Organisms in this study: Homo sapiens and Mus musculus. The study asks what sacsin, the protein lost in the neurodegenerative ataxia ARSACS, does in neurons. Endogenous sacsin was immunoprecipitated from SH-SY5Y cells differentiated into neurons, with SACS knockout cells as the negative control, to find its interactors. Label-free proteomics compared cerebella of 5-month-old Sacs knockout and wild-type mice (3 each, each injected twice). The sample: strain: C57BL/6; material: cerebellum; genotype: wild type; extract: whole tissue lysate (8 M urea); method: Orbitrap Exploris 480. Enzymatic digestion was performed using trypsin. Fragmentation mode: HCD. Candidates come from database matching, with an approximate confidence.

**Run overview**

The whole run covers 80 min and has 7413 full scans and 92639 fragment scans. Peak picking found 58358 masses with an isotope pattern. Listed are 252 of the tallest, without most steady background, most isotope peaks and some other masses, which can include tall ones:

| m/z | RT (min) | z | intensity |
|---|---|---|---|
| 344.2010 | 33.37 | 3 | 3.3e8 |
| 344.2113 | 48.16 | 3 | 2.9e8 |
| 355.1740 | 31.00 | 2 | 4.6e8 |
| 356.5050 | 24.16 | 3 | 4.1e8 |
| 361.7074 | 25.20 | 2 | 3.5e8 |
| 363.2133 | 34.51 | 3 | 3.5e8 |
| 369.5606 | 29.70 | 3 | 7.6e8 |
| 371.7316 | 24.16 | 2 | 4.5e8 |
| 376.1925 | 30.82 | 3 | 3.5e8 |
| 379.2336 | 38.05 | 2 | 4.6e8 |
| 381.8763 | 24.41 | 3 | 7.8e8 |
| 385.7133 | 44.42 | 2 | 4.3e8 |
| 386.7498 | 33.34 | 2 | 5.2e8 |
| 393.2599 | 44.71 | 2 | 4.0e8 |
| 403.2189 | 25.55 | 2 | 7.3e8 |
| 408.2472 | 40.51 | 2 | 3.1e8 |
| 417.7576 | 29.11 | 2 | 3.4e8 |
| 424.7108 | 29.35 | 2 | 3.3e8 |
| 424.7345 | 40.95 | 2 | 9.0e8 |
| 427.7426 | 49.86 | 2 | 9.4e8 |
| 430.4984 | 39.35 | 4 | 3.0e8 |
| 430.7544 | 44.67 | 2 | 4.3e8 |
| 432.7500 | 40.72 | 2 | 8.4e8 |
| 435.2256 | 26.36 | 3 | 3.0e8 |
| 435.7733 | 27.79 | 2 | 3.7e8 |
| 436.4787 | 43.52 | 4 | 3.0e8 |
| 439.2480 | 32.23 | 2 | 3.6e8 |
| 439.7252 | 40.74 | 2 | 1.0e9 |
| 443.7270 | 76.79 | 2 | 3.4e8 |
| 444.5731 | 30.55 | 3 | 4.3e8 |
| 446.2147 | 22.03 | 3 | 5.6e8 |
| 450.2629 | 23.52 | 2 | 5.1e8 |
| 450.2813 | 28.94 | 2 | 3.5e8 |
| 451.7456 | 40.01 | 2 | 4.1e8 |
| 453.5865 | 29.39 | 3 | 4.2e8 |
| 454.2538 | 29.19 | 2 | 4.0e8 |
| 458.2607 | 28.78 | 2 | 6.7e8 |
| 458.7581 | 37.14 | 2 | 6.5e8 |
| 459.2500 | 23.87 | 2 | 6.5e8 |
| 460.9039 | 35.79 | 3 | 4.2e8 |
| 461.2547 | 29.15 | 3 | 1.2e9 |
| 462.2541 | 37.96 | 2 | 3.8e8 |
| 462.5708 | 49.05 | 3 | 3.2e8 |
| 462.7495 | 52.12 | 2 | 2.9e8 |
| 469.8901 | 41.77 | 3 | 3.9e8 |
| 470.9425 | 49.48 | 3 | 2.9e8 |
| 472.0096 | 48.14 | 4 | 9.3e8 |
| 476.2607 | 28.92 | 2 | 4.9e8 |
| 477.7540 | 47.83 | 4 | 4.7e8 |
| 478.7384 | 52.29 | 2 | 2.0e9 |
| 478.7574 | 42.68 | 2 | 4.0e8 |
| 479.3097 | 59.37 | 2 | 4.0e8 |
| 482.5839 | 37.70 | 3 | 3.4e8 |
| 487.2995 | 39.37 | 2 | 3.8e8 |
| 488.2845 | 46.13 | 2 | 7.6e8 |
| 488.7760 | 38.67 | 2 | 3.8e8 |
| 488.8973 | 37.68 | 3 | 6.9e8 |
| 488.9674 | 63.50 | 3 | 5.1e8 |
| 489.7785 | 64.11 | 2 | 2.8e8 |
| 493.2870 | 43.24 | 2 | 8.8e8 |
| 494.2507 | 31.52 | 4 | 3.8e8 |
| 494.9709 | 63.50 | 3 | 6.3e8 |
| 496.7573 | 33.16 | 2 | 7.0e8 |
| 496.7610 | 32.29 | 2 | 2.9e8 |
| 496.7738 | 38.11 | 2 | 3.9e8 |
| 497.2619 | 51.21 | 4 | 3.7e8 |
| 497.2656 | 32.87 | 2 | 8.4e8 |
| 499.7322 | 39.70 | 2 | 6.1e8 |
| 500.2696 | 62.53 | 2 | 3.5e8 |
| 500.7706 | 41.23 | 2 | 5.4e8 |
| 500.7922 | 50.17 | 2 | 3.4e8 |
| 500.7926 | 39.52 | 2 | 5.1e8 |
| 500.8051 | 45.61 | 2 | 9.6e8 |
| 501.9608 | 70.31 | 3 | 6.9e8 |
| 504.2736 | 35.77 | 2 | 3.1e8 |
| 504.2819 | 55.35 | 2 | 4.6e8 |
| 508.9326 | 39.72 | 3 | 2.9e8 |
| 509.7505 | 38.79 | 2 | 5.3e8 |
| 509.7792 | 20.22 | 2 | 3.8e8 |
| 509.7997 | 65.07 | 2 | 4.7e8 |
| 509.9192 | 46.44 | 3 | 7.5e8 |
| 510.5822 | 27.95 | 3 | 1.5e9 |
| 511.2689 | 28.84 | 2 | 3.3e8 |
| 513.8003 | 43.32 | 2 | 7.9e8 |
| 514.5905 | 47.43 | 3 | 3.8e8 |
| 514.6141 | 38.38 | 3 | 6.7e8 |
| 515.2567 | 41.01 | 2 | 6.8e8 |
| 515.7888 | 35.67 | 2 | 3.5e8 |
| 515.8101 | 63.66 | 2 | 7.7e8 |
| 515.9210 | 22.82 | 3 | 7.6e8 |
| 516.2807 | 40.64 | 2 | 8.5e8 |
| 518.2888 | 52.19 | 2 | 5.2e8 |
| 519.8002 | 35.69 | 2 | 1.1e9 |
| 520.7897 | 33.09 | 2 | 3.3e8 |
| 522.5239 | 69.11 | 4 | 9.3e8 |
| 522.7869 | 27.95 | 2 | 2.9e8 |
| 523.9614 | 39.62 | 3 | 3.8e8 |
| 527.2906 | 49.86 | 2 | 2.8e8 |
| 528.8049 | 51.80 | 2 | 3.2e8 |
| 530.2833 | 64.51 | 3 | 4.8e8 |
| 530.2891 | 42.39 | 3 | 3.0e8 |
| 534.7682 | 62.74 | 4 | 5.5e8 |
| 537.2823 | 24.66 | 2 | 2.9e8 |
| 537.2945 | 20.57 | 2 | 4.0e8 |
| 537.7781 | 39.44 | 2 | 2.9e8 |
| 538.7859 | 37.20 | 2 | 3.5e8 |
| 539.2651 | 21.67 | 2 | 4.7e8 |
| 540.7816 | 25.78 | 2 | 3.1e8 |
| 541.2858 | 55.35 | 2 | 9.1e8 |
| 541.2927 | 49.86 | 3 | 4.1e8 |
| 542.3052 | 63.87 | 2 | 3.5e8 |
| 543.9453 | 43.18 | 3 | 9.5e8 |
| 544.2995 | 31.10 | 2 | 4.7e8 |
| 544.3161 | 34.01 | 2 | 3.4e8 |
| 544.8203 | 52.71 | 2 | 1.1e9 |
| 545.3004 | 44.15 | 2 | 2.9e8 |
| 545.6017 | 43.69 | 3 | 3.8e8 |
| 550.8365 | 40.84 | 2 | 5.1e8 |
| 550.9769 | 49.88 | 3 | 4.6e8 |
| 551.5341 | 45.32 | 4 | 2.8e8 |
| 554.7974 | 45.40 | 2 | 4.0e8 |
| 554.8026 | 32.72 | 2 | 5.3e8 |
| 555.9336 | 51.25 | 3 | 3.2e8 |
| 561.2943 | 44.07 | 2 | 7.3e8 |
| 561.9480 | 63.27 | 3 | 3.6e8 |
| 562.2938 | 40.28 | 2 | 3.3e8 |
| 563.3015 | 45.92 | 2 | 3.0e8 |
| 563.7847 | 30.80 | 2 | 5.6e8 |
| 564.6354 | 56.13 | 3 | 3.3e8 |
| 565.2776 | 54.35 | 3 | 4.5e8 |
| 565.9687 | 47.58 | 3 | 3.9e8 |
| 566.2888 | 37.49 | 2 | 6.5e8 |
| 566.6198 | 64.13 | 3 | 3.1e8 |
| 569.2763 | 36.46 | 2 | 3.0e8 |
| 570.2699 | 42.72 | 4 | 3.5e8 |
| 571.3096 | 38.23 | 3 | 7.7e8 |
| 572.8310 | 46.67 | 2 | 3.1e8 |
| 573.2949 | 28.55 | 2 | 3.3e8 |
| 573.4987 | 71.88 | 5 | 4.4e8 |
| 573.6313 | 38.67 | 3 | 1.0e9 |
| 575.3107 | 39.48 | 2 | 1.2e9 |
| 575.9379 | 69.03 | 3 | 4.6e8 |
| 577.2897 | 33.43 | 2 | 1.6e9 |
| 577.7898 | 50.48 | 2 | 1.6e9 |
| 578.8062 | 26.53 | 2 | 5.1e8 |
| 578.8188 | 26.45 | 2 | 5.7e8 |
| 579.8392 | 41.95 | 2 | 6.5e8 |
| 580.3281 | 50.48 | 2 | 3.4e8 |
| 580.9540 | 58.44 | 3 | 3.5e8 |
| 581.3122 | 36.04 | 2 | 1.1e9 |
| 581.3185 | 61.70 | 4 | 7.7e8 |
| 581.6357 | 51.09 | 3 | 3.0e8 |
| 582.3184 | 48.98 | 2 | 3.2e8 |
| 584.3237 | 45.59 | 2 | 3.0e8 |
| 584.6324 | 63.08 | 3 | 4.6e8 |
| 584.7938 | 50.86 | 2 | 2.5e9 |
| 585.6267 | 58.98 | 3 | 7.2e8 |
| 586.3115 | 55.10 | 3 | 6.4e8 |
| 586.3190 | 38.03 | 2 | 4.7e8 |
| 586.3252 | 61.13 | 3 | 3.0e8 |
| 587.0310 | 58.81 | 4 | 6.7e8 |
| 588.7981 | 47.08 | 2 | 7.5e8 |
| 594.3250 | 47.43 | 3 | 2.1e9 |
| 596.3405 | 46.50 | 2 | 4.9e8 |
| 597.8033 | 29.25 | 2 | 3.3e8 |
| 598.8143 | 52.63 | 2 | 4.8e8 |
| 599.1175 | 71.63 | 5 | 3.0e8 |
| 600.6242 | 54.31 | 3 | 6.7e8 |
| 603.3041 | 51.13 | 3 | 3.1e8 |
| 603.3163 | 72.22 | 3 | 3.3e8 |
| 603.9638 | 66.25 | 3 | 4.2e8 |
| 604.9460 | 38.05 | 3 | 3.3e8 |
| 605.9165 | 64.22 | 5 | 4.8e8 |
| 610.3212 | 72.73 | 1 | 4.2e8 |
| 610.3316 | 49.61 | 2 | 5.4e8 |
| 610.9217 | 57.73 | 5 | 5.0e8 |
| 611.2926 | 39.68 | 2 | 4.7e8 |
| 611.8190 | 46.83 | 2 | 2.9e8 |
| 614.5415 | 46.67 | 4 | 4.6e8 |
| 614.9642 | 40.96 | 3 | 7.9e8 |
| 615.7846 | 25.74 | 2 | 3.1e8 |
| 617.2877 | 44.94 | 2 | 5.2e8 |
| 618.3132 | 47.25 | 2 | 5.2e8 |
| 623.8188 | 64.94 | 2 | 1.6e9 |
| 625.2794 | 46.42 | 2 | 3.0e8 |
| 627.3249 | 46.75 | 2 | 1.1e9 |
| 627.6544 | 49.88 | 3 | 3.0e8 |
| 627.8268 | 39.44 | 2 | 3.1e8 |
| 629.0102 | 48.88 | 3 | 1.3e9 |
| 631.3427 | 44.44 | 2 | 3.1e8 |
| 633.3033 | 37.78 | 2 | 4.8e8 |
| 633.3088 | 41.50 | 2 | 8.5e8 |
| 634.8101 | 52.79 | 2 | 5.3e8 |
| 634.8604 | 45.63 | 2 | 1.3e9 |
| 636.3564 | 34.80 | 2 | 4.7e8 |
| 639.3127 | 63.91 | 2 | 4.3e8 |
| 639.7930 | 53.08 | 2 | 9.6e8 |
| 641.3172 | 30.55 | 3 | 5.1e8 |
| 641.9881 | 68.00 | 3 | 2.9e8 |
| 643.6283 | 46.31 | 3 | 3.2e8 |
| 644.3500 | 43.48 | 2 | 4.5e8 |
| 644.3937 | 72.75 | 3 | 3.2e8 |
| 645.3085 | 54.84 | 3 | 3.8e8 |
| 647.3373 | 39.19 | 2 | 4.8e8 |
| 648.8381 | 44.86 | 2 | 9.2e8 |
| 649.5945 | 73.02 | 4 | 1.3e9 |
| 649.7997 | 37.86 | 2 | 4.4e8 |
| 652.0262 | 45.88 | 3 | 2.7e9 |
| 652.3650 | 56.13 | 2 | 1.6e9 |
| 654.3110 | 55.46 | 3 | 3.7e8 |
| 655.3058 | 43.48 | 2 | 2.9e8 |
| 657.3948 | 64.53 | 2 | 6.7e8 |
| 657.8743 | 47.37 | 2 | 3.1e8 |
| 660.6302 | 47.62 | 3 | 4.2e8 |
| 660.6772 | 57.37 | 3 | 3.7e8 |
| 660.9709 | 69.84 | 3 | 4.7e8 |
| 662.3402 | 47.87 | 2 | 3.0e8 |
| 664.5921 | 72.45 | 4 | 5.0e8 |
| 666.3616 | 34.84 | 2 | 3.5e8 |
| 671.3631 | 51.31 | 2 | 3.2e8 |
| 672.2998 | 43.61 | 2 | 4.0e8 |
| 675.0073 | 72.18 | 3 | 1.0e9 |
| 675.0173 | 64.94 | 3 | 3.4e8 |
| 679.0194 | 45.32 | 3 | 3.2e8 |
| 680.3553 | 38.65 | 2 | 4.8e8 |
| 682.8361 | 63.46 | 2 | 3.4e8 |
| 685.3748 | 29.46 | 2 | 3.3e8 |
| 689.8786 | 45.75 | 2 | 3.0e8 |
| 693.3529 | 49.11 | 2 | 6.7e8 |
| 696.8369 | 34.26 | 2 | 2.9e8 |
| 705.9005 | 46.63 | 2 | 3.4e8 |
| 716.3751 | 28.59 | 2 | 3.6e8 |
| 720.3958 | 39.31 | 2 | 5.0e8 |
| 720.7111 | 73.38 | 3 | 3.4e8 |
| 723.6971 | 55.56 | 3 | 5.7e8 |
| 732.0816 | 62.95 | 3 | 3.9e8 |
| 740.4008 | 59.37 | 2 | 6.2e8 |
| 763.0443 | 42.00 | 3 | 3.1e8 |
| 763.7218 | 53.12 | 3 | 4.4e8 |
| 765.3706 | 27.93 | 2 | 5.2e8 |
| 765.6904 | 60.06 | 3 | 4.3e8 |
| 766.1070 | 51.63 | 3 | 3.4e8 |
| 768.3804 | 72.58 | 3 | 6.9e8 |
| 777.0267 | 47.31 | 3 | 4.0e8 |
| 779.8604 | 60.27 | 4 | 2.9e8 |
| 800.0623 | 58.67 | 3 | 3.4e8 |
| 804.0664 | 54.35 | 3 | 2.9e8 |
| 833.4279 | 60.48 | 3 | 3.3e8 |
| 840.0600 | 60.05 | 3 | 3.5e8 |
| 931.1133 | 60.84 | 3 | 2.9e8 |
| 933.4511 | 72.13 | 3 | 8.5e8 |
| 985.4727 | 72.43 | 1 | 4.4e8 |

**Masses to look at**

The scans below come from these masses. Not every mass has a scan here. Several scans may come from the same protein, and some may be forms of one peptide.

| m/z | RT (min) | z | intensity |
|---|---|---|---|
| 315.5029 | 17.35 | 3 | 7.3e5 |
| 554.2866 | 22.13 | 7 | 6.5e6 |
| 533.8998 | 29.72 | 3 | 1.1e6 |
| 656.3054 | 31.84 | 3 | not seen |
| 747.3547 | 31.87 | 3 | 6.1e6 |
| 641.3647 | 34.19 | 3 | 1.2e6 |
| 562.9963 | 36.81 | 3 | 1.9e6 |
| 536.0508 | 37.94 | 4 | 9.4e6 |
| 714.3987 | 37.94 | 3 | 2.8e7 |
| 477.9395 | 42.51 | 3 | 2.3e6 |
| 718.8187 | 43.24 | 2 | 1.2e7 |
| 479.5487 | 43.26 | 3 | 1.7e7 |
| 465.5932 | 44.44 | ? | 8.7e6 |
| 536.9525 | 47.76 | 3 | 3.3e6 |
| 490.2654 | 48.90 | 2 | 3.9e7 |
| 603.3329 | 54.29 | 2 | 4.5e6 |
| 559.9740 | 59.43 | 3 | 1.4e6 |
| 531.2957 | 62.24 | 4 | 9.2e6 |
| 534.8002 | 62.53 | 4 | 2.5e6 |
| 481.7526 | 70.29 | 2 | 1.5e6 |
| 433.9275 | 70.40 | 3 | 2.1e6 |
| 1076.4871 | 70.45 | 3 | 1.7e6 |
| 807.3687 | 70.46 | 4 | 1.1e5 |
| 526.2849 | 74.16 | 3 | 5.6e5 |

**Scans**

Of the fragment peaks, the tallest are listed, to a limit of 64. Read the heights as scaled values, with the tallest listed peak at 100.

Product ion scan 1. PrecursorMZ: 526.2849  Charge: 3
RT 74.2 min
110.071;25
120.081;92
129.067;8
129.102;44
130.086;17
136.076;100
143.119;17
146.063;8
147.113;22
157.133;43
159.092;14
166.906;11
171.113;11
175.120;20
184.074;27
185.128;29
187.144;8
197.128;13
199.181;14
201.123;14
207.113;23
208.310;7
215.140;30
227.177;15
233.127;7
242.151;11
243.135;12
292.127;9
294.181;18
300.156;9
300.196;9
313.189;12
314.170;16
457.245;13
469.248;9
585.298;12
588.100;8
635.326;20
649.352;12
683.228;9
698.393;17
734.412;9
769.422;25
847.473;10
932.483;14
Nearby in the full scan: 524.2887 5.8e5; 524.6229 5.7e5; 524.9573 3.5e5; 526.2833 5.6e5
Assigned peaks: [(147.11, "y1+"), (294.18, "y2+"), (457.25, "y3+"), (585.30, "y4+"), (698.39, "y5+"), (769.42, "y6+"), (932.48, "y7+"), (185.13, "b2+"), (314.17, "b3+"), (129.10, "y1-H2O+"), (130.09, "y1-NH3+"), (157.13, "a2+"), (215.14, "internal LE-CO"), (242.15, "internal LQ"), (243.14, "internal LE"), (292.13, "internal QY"), (313.19, "internal ALQ"), (120.08, "Imm-F"), (136.08, "Imm-Y")]
Assignment: ALEIFAYALQYFK - 0.99

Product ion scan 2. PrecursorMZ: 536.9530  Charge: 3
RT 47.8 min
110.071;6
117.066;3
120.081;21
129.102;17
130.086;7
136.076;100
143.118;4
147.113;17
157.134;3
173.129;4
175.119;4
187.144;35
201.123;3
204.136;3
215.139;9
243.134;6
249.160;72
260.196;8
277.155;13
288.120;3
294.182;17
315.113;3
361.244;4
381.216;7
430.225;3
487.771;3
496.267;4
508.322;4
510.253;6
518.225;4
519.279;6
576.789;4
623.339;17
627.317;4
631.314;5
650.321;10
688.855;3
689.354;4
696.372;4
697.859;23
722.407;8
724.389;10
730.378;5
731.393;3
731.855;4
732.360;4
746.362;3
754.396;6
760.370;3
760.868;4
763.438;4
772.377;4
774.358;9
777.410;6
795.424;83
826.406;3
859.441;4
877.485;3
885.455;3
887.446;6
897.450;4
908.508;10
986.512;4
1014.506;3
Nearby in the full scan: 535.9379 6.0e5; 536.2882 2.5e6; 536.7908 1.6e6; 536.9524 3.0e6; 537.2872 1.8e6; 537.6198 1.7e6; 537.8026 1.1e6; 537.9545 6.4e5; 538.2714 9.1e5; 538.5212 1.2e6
Assigned peaks: [(147.11, "y1+"), (294.18, "y2+"), (381.22, "y3+"), (510.25, "y4+"), (623.34, "y5+"), (722.41, "y6+"), (697.86, "y11++"), (754.40, "y12++"), (215.14, "b2+"), (774.36, "b6+"), (887.45, "b7+"), (986.51, "b8+"), (129.10, "y1-H2O+"), (130.09, "y1-NH3+"), (277.16, "y2-NH3+"), (688.86, "y11-H2O++"), (689.35, "y11-NH3++"), (187.14, "a2+"), (746.36, "a6+"), (859.44, "a7+"), (120.08, "Imm-F")]
Assignment: TLQRDC[+57.0215]LVLESFK - 0.99
Likely also present: YIATDFTLK, charge 2, m/z 536.29; its peaks: y2+ 260.20, y3+ 361.24, y6+ 724.39, y7+ 795.42, y8+ 908.51

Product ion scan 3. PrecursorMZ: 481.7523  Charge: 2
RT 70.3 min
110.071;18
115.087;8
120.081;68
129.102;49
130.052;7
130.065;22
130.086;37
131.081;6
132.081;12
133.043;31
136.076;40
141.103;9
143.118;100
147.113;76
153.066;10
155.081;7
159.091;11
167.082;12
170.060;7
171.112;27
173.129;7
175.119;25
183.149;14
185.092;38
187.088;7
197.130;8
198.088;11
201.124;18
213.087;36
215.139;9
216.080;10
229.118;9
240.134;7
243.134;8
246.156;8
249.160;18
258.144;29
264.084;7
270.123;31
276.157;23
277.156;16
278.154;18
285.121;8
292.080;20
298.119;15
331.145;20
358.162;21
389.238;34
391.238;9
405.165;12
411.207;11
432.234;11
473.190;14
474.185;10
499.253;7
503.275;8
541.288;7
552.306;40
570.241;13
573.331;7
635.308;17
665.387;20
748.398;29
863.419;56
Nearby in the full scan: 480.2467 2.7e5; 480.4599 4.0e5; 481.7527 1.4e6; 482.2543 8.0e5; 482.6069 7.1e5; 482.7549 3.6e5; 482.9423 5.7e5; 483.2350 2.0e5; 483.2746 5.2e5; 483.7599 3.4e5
Assigned peaks: [(147.11, "y1+"), (276.16, "y2+"), (389.24, "y3+"), (552.31, "y4+"), (665.39, "y5+"), (298.12, "b2+"), (411.21, "b3+"), (129.10, "y1-H2O+"), (130.09, "y1-NH3+"), (258.14, "y2-H2O+"), (270.12, "a2+"), (136.08, "Imm-Y"), (159.09, "Imm-W")]
Assignment: [-17.0265]-QWLYLEK - 0.99

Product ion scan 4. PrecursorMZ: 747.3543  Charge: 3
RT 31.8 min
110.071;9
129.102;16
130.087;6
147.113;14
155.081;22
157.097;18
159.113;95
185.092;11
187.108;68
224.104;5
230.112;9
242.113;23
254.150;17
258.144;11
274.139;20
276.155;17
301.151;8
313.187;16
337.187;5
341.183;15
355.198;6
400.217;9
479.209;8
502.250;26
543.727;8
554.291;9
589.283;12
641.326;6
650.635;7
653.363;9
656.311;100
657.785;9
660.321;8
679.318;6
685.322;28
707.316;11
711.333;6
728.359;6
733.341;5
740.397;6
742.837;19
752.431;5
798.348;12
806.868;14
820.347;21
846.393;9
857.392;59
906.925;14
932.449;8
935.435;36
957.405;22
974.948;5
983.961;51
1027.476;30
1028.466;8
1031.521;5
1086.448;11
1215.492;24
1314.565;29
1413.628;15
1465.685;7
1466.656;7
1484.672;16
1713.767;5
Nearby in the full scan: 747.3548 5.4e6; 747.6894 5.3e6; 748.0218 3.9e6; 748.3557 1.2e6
Assigned peaks: [(147.11, "y1+"), (276.16, "y2+"), (502.25, "y4+"), (589.28, "y5+"), (660.32, "y6+"), (820.35, "y7+"), (957.41, "y8+"), (479.21, "y8++"), (1086.45, "y9+"), (543.73, "y9++"), (1215.49, "y10+"), (1314.57, "y11+"), (657.79, "y11++"), (1413.63, "y12+"), (707.32, "y12++"), (1484.67, "y13+"), (742.84, "y13++"), (806.87, "y14++"), (1713.77, "y15+"), (857.39, "y15++"), (906.93, "y16++"), (935.44, "y17++"), (983.96, "y18++"), (656.31, "y18+++"), (1027.48, "y19++"), (685.32, "y19+++"), (187.11, "b2+"), (274.14, "b3+"), (129.10, "y1-H2O+"), (130.09, "y1-NH3+"), (258.14, "y2-H2O+"), (1466.66, "y13-H2O+"), (798.35, "y14-NH3++"), (974.95, "y18-H2O++"), (159.11, "a2+"), (155.08, "internal PG"), (157.10, "internal GV"), (185.09, "internal SP"), (224.10, "internal SPG-H2O"), (230.11, "internal TQ"), (242.11, "internal SPG"), (254.15, "internal PGV"), (301.15, "internal TQA"), (341.18, "internal VSPG"), (355.20, "internal PGVT"), (400.22, "internal VTQA"), (554.29, "internal PGVTQA"), (110.07, "Imm-H")]
Assignment: SVSPGVTQAVVEEHC[+57.0215]ASPEEK - 0.99

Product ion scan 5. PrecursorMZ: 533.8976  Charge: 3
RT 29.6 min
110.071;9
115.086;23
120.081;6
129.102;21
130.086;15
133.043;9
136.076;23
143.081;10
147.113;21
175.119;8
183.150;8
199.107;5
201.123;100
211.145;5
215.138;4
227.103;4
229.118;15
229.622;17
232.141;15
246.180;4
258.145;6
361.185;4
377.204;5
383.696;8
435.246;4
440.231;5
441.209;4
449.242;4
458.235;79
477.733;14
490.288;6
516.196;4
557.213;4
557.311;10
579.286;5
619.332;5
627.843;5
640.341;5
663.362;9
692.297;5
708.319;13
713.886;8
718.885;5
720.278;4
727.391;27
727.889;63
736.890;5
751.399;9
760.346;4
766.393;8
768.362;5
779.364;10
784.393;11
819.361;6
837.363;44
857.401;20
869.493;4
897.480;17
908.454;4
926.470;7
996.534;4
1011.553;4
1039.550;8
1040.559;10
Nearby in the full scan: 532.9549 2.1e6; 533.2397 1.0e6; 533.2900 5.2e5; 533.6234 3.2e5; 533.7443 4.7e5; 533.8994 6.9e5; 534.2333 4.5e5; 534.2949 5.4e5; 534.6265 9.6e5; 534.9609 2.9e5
Assigned peaks: [(147.11, "y1+"), (377.20, "y3+"), (490.29, "y4+"), (619.33, "y5+"), (779.36, "y6+"), (199.11, "b2+"), (557.21, "b6+"), (720.28, "b7+"), (129.10, "y1-H2O+"), (130.09, "y1-NH3+"), (258.15, "y2-H2O+"), (692.30, "y12-H2O++"), (133.04, "Imm-C(cam)"), (136.08, "Imm-Y")]
Assignment: TPEDGGYTC[+57.0215]EITEK - 0.90

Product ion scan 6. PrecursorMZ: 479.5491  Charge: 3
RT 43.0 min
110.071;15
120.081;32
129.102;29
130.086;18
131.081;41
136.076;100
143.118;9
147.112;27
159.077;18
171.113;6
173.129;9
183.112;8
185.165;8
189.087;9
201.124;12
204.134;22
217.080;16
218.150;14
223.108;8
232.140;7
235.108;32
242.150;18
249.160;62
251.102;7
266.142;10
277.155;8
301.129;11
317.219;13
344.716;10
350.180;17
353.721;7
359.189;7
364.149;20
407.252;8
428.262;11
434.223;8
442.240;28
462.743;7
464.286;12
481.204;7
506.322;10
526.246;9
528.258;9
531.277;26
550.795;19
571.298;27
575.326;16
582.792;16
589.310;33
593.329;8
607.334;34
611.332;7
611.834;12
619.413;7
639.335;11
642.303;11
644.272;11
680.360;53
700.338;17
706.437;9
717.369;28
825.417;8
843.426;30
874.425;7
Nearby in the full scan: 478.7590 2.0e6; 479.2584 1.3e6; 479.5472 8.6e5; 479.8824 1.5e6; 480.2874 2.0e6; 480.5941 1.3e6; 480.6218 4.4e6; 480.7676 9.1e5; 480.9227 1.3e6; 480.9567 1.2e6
Assigned peaks: [(147.11, "y1+"), (218.15, "y2+"), (434.22, "y4+"), (531.28, "y5+"), (266.14, "y5++"), (129.10, "y1-H2O+"), (130.09, "y1-NH3+"), (201.12, "y2-NH3+"), (235.11, "a2+"), (481.20, "internal HDLD"), (110.07, "Imm-H"), (120.08, "Imm-F"), (136.08, "Imm-Y")]
Assignment: DFYHDLDPSEAK - 0.90

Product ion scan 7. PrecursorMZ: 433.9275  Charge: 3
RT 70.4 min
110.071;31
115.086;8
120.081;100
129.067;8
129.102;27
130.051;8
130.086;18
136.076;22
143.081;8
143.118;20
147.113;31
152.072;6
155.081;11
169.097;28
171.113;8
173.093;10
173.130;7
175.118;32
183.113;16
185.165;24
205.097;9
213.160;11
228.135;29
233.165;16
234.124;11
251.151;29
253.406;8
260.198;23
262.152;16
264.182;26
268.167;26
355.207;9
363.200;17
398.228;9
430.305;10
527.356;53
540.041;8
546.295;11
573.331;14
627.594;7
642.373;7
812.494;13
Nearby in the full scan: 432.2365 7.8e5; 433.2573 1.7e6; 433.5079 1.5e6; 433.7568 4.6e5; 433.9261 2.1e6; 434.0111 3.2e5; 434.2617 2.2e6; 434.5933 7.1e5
Assigned peaks: [(147.11, "y1+"), (260.20, "y2+"), (430.31, "y4+"), (527.36, "y5+"), (264.18, "y5++"), (812.49, "y8+"), (129.07, "b2+"), (228.14, "b3+"), (129.10, "y1-H2O+"), (130.09, "y1-NH3+"), (143.12, "internal AV-CO"), (169.10, "internal PA"), (171.11, "internal AV"), (185.17, "internal VL-CO"), (205.10, "internal FG"), (213.16, "internal VL"), (268.17, "internal PAV"), (120.08, "Imm-F")]
Assignment: GAVLFGLDPAVIK - 0.99

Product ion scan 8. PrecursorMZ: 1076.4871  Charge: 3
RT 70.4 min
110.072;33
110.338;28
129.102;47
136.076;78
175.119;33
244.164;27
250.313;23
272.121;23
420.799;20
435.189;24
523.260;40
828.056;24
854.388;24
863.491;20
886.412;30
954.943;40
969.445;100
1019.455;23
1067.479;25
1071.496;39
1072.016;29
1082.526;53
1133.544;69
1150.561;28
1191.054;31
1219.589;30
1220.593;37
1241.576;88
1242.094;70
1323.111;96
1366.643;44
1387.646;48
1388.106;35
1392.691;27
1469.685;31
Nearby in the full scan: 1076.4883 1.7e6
Assigned peaks: [(175.12, "y1+"), (523.26, "y4+"), (969.45, "y8+"), (1082.53, "y9+"), (1219.59, "y10+"), (1366.64, "y11+"), (886.41, "y14++"), (954.94, "y15++"), (1133.54, "y18++"), (1191.05, "y19++"), (1241.58, "y20++"), (1323.11, "y21++"), (1387.65, "y22++"), (272.12, "b3-H2O+"), (435.19, "b4-H2O+"), (110.07, "Imm-H"), (136.08, "Imm-Y"), (1220.59, "y10+ isotope")]
Assignment: TSTYEYTDIPFHNQYFHISMLDYNAR via the M+1 peak - 0.99

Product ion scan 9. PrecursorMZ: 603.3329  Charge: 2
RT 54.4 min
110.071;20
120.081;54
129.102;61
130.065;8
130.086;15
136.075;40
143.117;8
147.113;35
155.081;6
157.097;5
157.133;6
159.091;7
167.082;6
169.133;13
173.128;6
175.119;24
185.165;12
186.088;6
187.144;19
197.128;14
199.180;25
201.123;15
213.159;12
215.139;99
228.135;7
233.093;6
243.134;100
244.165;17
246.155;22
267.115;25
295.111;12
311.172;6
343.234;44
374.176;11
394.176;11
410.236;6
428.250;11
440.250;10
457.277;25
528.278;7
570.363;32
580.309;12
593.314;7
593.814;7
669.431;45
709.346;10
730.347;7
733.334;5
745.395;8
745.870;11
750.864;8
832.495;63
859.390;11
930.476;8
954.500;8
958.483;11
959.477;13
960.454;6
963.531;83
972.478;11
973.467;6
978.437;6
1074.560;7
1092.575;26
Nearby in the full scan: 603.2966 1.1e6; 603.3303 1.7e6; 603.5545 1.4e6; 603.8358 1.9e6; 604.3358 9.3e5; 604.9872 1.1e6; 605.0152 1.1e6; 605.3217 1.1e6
Assigned peaks: [(147.11, "y1+"), (343.23, "y3+"), (457.28, "y4+"), (570.36, "y5+"), (669.43, "y6+"), (832.50, "y7+"), (963.53, "y8+"), (1092.58, "y9+"), (243.13, "b2+"), (374.18, "b3+"), (129.10, "y1-H2O+"), (130.09, "y1-NH3+"), (440.25, "y4-NH3+"), (1074.56, "y9-H2O+"), (215.14, "a2+"), (169.13, "internal PV-CO"), (185.17, "internal VL-CO"), (197.13, "internal PV"), (213.16, "internal VL"), (228.14, "internal LN"), (267.12, "internal MY-CO"), (295.11, "internal MY"), (311.17, "internal NPV"), (394.18, "internal MYV"), (136.08, "Imm-Y")]
Assignment: LEMYVLNPVK - 0.99

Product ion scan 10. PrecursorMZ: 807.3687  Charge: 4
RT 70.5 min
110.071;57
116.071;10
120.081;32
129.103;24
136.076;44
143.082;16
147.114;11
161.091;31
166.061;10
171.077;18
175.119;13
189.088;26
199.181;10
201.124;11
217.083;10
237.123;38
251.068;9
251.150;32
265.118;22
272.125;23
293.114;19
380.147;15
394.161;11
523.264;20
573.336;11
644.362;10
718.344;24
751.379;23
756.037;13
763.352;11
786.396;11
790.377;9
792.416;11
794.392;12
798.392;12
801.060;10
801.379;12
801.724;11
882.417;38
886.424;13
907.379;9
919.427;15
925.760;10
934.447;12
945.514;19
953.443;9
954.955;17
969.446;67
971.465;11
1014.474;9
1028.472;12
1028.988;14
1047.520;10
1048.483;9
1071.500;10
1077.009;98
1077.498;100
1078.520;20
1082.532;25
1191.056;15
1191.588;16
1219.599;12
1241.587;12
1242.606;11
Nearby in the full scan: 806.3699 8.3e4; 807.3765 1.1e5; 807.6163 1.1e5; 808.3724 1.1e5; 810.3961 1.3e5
Assigned peaks: [(175.12, "y1+"), (523.26, "y4+"), (751.38, "y6+"), (882.42, "y7+"), (969.45, "y8+"), (1082.53, "y9+"), (1219.60, "y10+"), (886.42, "y14++"), (954.96, "y15++"), (1028.47, "y16++"), (1077.01, "y17++"), (718.34, "y17+++"), (756.04, "y18+++"), (1191.06, "y19++"), (1241.59, "y20++"), (189.09, "b2+"), (171.08, "b2-H2O+"), (272.13, "b3-H2O+"), (161.09, "a2+"), (201.12, "internal IS"), (217.08, "internal TD"), (237.12, "internal TY-CO"), (251.15, "internal HI"), (265.12, "internal TY"), (293.11, "internal YE"), (380.15, "internal YTD"), (394.16, "internal TYE"), (110.07, "Imm-H"), (120.08, "Imm-F"), (136.08, "Imm-Y")]
Assignment: TSTYEYTDIPFHNQYFHISMLDYNAR - 0.99

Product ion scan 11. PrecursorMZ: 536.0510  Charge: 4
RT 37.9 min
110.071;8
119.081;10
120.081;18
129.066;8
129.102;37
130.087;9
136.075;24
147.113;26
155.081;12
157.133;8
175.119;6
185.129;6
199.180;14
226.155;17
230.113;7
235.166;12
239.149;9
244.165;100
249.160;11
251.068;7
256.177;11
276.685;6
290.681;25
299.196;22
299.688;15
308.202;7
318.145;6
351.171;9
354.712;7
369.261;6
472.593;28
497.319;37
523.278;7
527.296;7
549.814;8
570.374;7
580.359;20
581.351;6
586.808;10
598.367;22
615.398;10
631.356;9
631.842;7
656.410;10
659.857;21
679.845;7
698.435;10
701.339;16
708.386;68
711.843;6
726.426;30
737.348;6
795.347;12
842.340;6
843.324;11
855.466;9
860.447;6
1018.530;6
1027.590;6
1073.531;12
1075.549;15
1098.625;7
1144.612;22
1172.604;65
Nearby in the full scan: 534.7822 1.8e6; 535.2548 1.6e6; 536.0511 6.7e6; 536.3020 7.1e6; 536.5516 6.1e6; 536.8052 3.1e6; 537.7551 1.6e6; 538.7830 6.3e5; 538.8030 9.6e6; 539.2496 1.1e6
Assigned peaks: [(147.11, "y1+"), (244.17, "y2+"), (1027.59, "y9+"), (1098.63, "y10+"), (549.81, "y10++"), (659.86, "y12++"), (708.39, "y13++"), (472.59, "y13+++"), (256.18, "b2+"), (369.26, "b3+"), (497.32, "b4+"), (249.16, "b4++"), (598.37, "b5+"), (299.69, "b5++"), (726.43, "b6+"), (129.10, "y1-H2O+"), (130.09, "y1-NH3+"), (226.16, "y2-H2O+"), (239.15, "b2-NH3+"), (120.08, "b2-NH3++"), (580.36, "b5-H2O+"), (290.68, "b5-H2O++"), (354.71, "b6-H2O++"), (855.47, "b15-H2O++"), (570.37, "a5+"), (698.44, "a6+"), (155.08, "internal PG"), (230.11, "internal QT"), (318.15, "internal PGY"), (136.08, "Imm-Y")]
Assignment: VRIQTQPGYANTLREAVPK - 0.99

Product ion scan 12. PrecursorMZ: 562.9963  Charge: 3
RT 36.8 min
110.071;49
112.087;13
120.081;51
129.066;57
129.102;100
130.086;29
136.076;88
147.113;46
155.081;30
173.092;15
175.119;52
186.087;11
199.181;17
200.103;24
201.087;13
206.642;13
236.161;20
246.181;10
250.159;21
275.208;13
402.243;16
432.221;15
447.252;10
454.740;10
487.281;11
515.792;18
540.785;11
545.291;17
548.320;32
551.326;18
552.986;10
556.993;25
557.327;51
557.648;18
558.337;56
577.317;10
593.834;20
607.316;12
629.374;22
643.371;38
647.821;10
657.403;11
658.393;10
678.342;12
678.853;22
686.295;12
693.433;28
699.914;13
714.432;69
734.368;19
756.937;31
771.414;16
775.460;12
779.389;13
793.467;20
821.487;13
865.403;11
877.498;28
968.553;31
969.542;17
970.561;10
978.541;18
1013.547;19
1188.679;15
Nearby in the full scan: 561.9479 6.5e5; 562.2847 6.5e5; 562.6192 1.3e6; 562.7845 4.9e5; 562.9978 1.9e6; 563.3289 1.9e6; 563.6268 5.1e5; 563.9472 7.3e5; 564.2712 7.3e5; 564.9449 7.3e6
Assigned peaks: [(175.12, "y1+"), (402.24, "y3+"), (558.34, "y5+"), (657.40, "y6+"), (714.43, "y7+"), (877.50, "y8+"), (978.54, "y9+"), (1188.68, "y11+"), (206.64, "b3++"), (250.16, "b4++"), (487.28, "b8++"), (515.79, "b9++"), (593.83, "b11++"), (643.37, "b12++"), (699.91, "b13++"), (756.94, "b14++"), (120.08, "b2-NH3++"), (793.47, "b7-NH3+"), (1013.55, "b9-NH3+"), (556.99, "parent-H2O+++"), (557.33, "parent-NH3+++"), (112.09, "Imm-R-NH3"), (136.08, "Imm-Y")]
Assignment: VRRSPLTYGVGVLNR - 0.99
Likely also present: AGAESDGQFQFTGIKK, charge 3, m/z 561.95; its peaks: b2+ 129.07, y1+ 147.11, b3+ 200.10, y2+ 275.21, y6+ 693.43, y7+ 821.49, y8+ 968.55

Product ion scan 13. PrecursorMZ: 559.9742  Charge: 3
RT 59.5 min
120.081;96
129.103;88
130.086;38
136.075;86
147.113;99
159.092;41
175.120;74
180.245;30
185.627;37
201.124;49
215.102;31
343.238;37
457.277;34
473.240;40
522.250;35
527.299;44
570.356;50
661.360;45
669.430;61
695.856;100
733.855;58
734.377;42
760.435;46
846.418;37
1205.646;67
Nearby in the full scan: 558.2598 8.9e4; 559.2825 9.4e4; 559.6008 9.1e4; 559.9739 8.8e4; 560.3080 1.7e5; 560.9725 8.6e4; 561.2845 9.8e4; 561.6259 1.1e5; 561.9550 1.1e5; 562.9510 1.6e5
Relative to scan 9, this peptide measures about 472.25 Da heavier. Shared peaks include scan 9's y1+, y3+, y4+, y5+ and y6+. Moved by the same mass: scan 9's b3+ to 846.42 (b8+ here).
Assigned peaks: [(147.11, "y1+"), (343.24, "y3+"), (457.28, "y4+"), (570.36, "y5+"), (669.43, "y6+"), (1205.65, "y10+"), (846.42, "b8+"), (129.10, "y1-H2O+"), (130.09, "y1-NH3+"), (136.08, "Imm-Y")]
Assignment: MGVGKLEMYVLNPVK - 0.99

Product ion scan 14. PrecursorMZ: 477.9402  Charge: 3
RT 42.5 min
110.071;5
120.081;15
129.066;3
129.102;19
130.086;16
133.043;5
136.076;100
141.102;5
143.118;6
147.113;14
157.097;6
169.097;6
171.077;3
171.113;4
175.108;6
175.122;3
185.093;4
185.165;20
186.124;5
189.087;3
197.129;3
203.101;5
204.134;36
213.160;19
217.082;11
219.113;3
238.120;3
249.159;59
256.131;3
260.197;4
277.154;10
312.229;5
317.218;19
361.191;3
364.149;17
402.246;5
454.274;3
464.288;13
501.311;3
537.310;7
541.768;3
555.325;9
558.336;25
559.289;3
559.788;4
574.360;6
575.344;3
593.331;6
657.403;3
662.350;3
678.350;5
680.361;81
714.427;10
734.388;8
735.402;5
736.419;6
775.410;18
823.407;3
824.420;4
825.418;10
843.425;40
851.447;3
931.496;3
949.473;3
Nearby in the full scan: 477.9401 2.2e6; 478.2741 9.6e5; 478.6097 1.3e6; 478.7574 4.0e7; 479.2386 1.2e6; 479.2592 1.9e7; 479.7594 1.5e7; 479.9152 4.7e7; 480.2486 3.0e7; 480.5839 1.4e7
Relative to scan 12, the neutral mass is about 255.17 Da lighter. Shared peaks include that scan's y1+, y3+, y5+, y6+ and y7+.
Assigned peaks: [(175.12, "y1+"), (402.25, "y3+"), (501.31, "y4+"), (558.34, "y5+"), (657.40, "y6+"), (714.43, "y7+"), (454.27, "b4+"), (555.33, "b5+"), (775.41, "b7+"), (931.50, "b9+"), (537.31, "b5-H2O+"), (136.08, "Imm-Y")]
Assignment: RSPLTYGVGVLNR - 0.99
Likely also present: LVVPASQC[+57.0215]GSLIGK, charge 3, m/z 476.93; its peaks: y1+ 147.11, y2+ 204.13, b2+ 213.16, b3+ 312.23, y3+ 317.22, y6+ 574.36, y7+ 734.39, y9+ 949.47

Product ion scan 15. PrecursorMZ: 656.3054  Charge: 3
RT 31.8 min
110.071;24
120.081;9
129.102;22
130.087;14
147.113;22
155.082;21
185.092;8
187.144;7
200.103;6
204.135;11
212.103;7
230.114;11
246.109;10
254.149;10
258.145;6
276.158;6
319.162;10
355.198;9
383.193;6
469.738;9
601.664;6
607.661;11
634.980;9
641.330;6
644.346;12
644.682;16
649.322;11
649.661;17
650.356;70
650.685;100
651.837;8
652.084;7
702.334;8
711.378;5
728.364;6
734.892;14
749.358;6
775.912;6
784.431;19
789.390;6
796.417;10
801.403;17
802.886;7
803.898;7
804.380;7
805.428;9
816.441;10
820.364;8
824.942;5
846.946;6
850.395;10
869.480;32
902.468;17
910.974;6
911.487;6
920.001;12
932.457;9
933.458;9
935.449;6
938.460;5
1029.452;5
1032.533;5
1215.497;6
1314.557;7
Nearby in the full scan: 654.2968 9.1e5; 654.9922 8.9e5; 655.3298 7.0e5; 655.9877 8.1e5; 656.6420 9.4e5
Compared with scan 4, the neutral mass is about 273.15 Da lighter. Recurring here: that scan's y1+, y2+, y7+, y10+, y11+ and y17++.
Assigned peaks: [(147.11, "y1+"), (276.16, "y2+"), (820.36, "y7+"), (1215.50, "y10+"), (1314.56, "y11+"), (935.45, "y17++"), (155.08, "b2+"), (254.15, "b3+"), (355.20, "b4+"), (129.10, "y1-H2O+"), (130.09, "y1-NH3+"), (258.15, "y2-H2O+"), (110.07, "Imm-H")]
Assignment: PGVTQAVVEEHC[+57.0215]ASPEEK - 0.90
Likely also present: RGQTC[+57.0215]VVHYTGM[+15.9949]LEDGK, charge 3, m/z 656.31; its peaks: y2+ 204.14, y3+ 319.16, b6+ 702.33, b7+ 801.40, b8+ 938.46, y9+ 1029.45

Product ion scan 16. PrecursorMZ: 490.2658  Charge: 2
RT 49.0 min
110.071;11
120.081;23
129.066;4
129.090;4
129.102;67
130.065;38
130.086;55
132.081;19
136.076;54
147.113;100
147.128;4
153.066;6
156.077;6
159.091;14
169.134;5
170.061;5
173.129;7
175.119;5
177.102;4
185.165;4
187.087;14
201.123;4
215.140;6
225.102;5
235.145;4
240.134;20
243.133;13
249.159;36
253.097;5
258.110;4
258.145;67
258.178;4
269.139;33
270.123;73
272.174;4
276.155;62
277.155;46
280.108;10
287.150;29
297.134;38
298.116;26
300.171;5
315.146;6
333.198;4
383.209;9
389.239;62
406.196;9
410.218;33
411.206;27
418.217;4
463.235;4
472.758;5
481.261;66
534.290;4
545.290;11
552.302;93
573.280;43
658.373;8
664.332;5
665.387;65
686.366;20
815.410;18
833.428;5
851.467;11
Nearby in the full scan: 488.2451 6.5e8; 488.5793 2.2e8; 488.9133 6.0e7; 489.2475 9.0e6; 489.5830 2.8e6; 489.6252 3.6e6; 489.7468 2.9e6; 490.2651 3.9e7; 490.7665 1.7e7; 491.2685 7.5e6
Compared with scan 3, this peptide measures about 17.03 Da heavier. The peaks in common include that scan's y1+, y2+, y3+, y4+ and y5+. Moved by the same mass: scan 3's b2+ to 315.15.
Assigned peaks: [(147.11, "y1+"), (276.16, "y2+"), (389.24, "y3+"), (552.30, "y4+"), (665.39, "y5+"), (333.20, "y5++"), (851.47, "y6+"), (315.15, "b2+"), (129.10, "y1-H2O+"), (130.09, "y1-NH3+"), (258.15, "y2-H2O+"), (534.29, "y4-H2O+"), (297.13, "b2-H2O+"), (298.12, "b2-NH3+"), (410.22, "b3-H2O+"), (411.21, "b3-NH3+"), (573.28, "b4-H2O+"), (686.37, "b5-H2O+"), (815.41, "b6-H2O+"), (287.15, "a2+"), (481.26, "parent-H2O++"), (215.14, "internal LE-CO"), (243.13, "internal LE"), (249.16, "internal LY-CO"), (272.17, "internal WL-CO"), (277.16, "internal LY"), (300.17, "internal WL"), (406.20, "internal YLE"), (463.24, "internal WLY"), (136.08, "Imm-Y"), (159.09, "Imm-W")]
Assignment: QWLYLEK - 0.99

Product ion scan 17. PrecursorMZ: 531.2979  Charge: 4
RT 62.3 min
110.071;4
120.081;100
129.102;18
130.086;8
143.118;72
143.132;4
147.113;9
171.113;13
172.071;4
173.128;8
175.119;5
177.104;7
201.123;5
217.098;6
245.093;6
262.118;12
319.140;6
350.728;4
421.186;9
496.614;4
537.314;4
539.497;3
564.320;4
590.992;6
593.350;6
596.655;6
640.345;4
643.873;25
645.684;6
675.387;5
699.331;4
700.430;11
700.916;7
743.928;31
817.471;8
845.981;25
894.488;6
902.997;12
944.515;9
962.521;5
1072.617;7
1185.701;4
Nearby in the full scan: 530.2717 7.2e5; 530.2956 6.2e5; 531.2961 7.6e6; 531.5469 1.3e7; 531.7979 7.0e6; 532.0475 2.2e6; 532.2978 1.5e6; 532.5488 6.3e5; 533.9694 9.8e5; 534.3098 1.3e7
Assigned peaks: [(147.11, "y1+"), (350.73, "y7++"), (944.52, "y9+"), (1072.62, "y10+"), (1185.70, "y11+"), (593.35, "y11++"), (643.87, "y12++"), (700.43, "y13++"), (743.93, "y14++"), (817.47, "y15++"), (845.98, "y16++"), (564.32, "y16+++"), (903.00, "y17++"), (171.11, "b2+"), (129.10, "y1-H2O+"), (130.09, "y1-NH3+"), (201.12, "y2-NH3+"), (894.49, "y17-NH3++"), (143.12, "a2+"), (172.07, "internal NG"), (262.12, "internal FN"), (319.14, "internal FNG"), (120.08, "Imm-F")]
Assignment: GIFNGFSITLKEDGVRGLAK - 0.99

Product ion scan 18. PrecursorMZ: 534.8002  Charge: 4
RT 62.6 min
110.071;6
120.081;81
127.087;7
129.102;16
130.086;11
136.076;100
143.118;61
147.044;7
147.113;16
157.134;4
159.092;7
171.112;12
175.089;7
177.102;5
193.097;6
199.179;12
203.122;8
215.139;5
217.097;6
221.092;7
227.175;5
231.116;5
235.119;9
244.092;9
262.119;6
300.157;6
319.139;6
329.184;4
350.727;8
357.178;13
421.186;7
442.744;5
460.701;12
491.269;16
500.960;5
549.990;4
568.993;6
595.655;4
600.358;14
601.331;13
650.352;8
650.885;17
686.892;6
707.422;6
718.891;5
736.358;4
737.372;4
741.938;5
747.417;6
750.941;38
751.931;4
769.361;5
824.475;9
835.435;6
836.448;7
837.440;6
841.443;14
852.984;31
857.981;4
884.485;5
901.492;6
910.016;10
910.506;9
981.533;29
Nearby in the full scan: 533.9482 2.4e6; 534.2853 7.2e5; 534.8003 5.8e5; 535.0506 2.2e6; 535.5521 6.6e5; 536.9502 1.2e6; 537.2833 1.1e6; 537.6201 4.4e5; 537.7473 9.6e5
Against scan 17, the neutral mass is about 14.01 Da heavier. The peaks in common include that scan's b2+, y1+ and y7++. Shifted by that mass, divided by the ion's charge: that scan's y11++ to 600.36, y12++ to 650.89, y13++ to 707.42, y14++ to 750.94, y15++ to 824.48.
Assigned peaks: [(147.11, "y1+"), (350.73, "y7++"), (600.36, "y11++"), (650.89, "y12++"), (707.42, "y13++"), (750.94, "y14++"), (500.96, "y14+++"), (824.48, "y15++"), (549.99, "y15+++"), (852.98, "y16++"), (568.99, "y16+++"), (910.02, "y17++"), (171.11, "b2+"), (129.10, "y1-H2O+"), (130.09, "y1-NH3+"), (741.94, "y14-H2O++"), (901.49, "y17-NH3++"), (143.12, "a2+"), (215.14, "internal IT"), (262.12, "internal FN"), (319.14, "internal FNG"), (120.08, "Imm-F")]
Assignment: GIFNGFSITLK[+14.0157]EDGVRGLAK - 0.60; GIFNGFSITLKEDGVR[+14.0157]GLAK - 0.10; GIFNGFSITLKE[+14.0157]DGVRGLAK - 0.05; GIFNGFSITLKED[+14.0157]GVRGLAK - 0.05
Positional isomers that this scan does not fully resolve.

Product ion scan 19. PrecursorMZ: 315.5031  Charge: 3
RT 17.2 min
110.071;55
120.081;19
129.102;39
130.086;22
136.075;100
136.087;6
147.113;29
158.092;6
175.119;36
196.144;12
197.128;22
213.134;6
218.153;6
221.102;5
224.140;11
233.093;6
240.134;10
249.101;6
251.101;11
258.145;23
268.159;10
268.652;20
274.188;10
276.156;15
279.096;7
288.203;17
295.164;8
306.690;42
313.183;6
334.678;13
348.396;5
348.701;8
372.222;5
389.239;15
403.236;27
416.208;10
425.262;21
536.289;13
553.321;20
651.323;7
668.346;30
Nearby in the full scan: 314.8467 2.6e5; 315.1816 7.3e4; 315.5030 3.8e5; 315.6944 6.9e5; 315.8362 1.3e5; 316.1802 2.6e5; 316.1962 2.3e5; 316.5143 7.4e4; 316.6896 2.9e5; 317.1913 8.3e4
Assigned peaks: [(175.12, "y1+"), (288.20, "y2+"), (425.26, "y3+"), (213.13, "y3++"), (553.32, "y4+"), (668.35, "y5+"), (334.68, "y5++"), (416.21, "y6++"), (158.09, "y1-NH3+"), (536.29, "y4-NH3+"), (268.65, "y4-NH3++"), (651.32, "y5-NH3+"), (251.10, "internal YD-CO"), (279.10, "internal YD"), (110.07, "Imm-H"), (136.08, "Imm-Y")]
Assignment: LYDQHIR - 0.99

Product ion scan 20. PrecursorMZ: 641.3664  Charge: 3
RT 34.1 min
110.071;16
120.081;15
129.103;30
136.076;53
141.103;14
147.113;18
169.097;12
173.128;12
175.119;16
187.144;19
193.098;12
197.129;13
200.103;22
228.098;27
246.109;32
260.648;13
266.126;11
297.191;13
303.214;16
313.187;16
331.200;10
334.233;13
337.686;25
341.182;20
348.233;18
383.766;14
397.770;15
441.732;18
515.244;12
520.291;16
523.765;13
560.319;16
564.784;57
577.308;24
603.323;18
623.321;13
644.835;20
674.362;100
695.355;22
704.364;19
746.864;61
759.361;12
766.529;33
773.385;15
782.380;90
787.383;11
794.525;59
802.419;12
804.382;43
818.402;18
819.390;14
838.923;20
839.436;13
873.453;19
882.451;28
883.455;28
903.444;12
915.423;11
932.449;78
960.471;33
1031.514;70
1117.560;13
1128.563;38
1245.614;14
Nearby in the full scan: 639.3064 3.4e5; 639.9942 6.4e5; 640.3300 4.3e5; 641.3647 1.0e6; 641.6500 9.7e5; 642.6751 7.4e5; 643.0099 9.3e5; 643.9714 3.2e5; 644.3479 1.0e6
Assigned peaks: [(175.12, "y1+"), (560.32, "y5+"), (804.38, "y7+"), (903.44, "y8+"), (960.47, "y9+"), (1031.51, "y10+"), (1128.56, "y11+"), (564.78, "y11++"), (348.23, "b6++"), (794.53, "b7+"), (397.77, "b7++"), (766.53, "a7+")]
Assignment: KRVTIPVPAGVEDGQTVR - 0.90

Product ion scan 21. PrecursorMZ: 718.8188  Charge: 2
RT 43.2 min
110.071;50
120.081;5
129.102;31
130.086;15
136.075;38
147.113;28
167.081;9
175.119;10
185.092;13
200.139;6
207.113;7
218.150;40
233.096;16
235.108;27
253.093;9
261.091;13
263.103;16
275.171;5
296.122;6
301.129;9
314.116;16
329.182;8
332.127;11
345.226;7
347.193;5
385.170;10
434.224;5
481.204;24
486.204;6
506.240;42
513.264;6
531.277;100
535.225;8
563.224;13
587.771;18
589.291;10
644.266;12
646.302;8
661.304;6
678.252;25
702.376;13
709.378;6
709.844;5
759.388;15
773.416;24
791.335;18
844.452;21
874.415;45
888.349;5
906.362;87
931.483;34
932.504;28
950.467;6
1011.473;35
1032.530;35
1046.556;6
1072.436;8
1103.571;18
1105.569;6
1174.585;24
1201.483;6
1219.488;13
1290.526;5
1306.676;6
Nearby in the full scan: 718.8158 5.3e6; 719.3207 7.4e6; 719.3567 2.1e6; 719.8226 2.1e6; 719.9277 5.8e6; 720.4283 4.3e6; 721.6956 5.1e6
Same neutral mass as scan 6, in a different charge state and at about the same time. Recurring here: that scan's y1+, y2+, y4+ and y5+.
Assigned peaks: [(147.11, "y1+"), (218.15, "y2+"), (347.19, "y3+"), (434.22, "y4+"), (531.28, "y5+"), (646.30, "y6+"), (759.39, "y7+"), (874.42, "y8+"), (1011.47, "y9+"), (506.24, "y9++"), (587.77, "y10++"), (661.30, "y11++"), (263.10, "b2+"), (563.22, "b4+"), (678.25, "b5+"), (791.34, "b6+"), (906.36, "b7+"), (1219.49, "b10+"), (1290.53, "b11+"), (129.10, "y1-H2O+"), (130.09, "y1-NH3+"), (200.14, "y2-H2O+"), (329.18, "y3-H2O+"), (513.26, "y5-H2O+"), (888.35, "b7-H2O+"), (1072.44, "b9-H2O+"), (1201.48, "b10-H2O+"), (235.11, "a2+"), (167.08, "internal PS-H2O"), (185.09, "internal PS"), (253.09, "internal HD"), (301.13, "internal YH"), (385.17, "internal PSEA"), (481.20, "internal HDLD"), (110.07, "Imm-H"), (120.08, "Imm-F"), (136.08, "Imm-Y")]
Assignment: DFYHDLDPSEAK - 0.99

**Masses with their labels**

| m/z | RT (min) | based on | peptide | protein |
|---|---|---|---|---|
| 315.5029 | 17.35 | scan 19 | LYDQHIR | Trim2 |
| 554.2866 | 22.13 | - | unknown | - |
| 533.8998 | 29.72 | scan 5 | TPEDGGYTC[+57.0215]EITEK | Map1b |
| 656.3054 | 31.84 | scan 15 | PGVTQAVVEEHC[+57.0215]ASPEEK | Map1b |
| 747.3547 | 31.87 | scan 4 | SVSPGVTQAVVEEHC[+57.0215]ASPEEK | Map1b |
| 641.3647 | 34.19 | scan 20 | KRVTIPVPAGVEDGQTVR | Dnaja3 |
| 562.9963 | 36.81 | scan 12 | VRRSPLTYGVGVLNR | Hspa12a (or a close relative) |
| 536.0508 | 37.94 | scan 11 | VRIQTQPGYANTLREAVPK | Slc25a3 |
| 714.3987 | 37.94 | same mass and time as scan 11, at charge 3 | VRIQTQPGYANTLREAVPK | Slc25a3 |
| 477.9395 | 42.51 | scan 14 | RSPLTYGVGVLNR | Hspa12a (or a close relative) |
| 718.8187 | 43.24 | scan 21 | DFYHDLDPSEAK | Hspa12a |
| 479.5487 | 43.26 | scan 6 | DFYHDLDPSEAK | Hspa12a |
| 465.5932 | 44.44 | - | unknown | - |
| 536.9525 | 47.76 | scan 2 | TLQRDC[+57.0215]LVLESFK | Pip5k1c |
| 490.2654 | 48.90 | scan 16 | QWLYLEK | Hspa12a |
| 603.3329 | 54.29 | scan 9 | LEMYVLNPVK | Map1b |
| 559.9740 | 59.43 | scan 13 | MGVGKLEMYVLNPVK | Map1b |
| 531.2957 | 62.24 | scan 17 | GIFNGFSITLKEDGVRGLAK | Slc25a3 |
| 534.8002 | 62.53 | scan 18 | GIFNGFSITLK[+14.0157]EDGVRGLAK (site uncertain) | Slc25a3 |
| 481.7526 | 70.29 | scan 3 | [-17.0265]-QWLYLEK | Hspa12a |
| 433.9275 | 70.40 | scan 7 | GAVLFGLDPAVIK | Hspa12a |
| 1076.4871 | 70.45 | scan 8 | TSTYEYTDIPFHNQYFHISMLDYNAR via the M+1 peak | Olfm3 |
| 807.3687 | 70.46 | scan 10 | TSTYEYTDIPFHNQYFHISMLDYNAR | Olfm3 |
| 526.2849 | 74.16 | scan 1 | ALEIFAYALQYFK | Hspa12a |

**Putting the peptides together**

- Scans 1, 3, 6, 7, 12, 14, 16 and 21: 6 peptides of Heat shock 70 kDa protein 12A (Hspa12a, Q8K0U4). These scans cover residues 120-138, 165-177 and 517-544 of its 675 residues. 2 of the peptides could also come from a close relative.
- Scans 4, 5, 9, 13 and 15: 5 peptides of Microtubule-associated protein 1B (Map1b, P14873). These scans cover residues 415-429, 1291-1311 and 1928-1941 of its 2464 residues.
- Scans 11, 17 and 18: 2 peptides of Solute carrier family 25 member 3 (Slc25a3, Q8VEM8). These scans cover residues 97-116 and 183-201 of its 357 residues.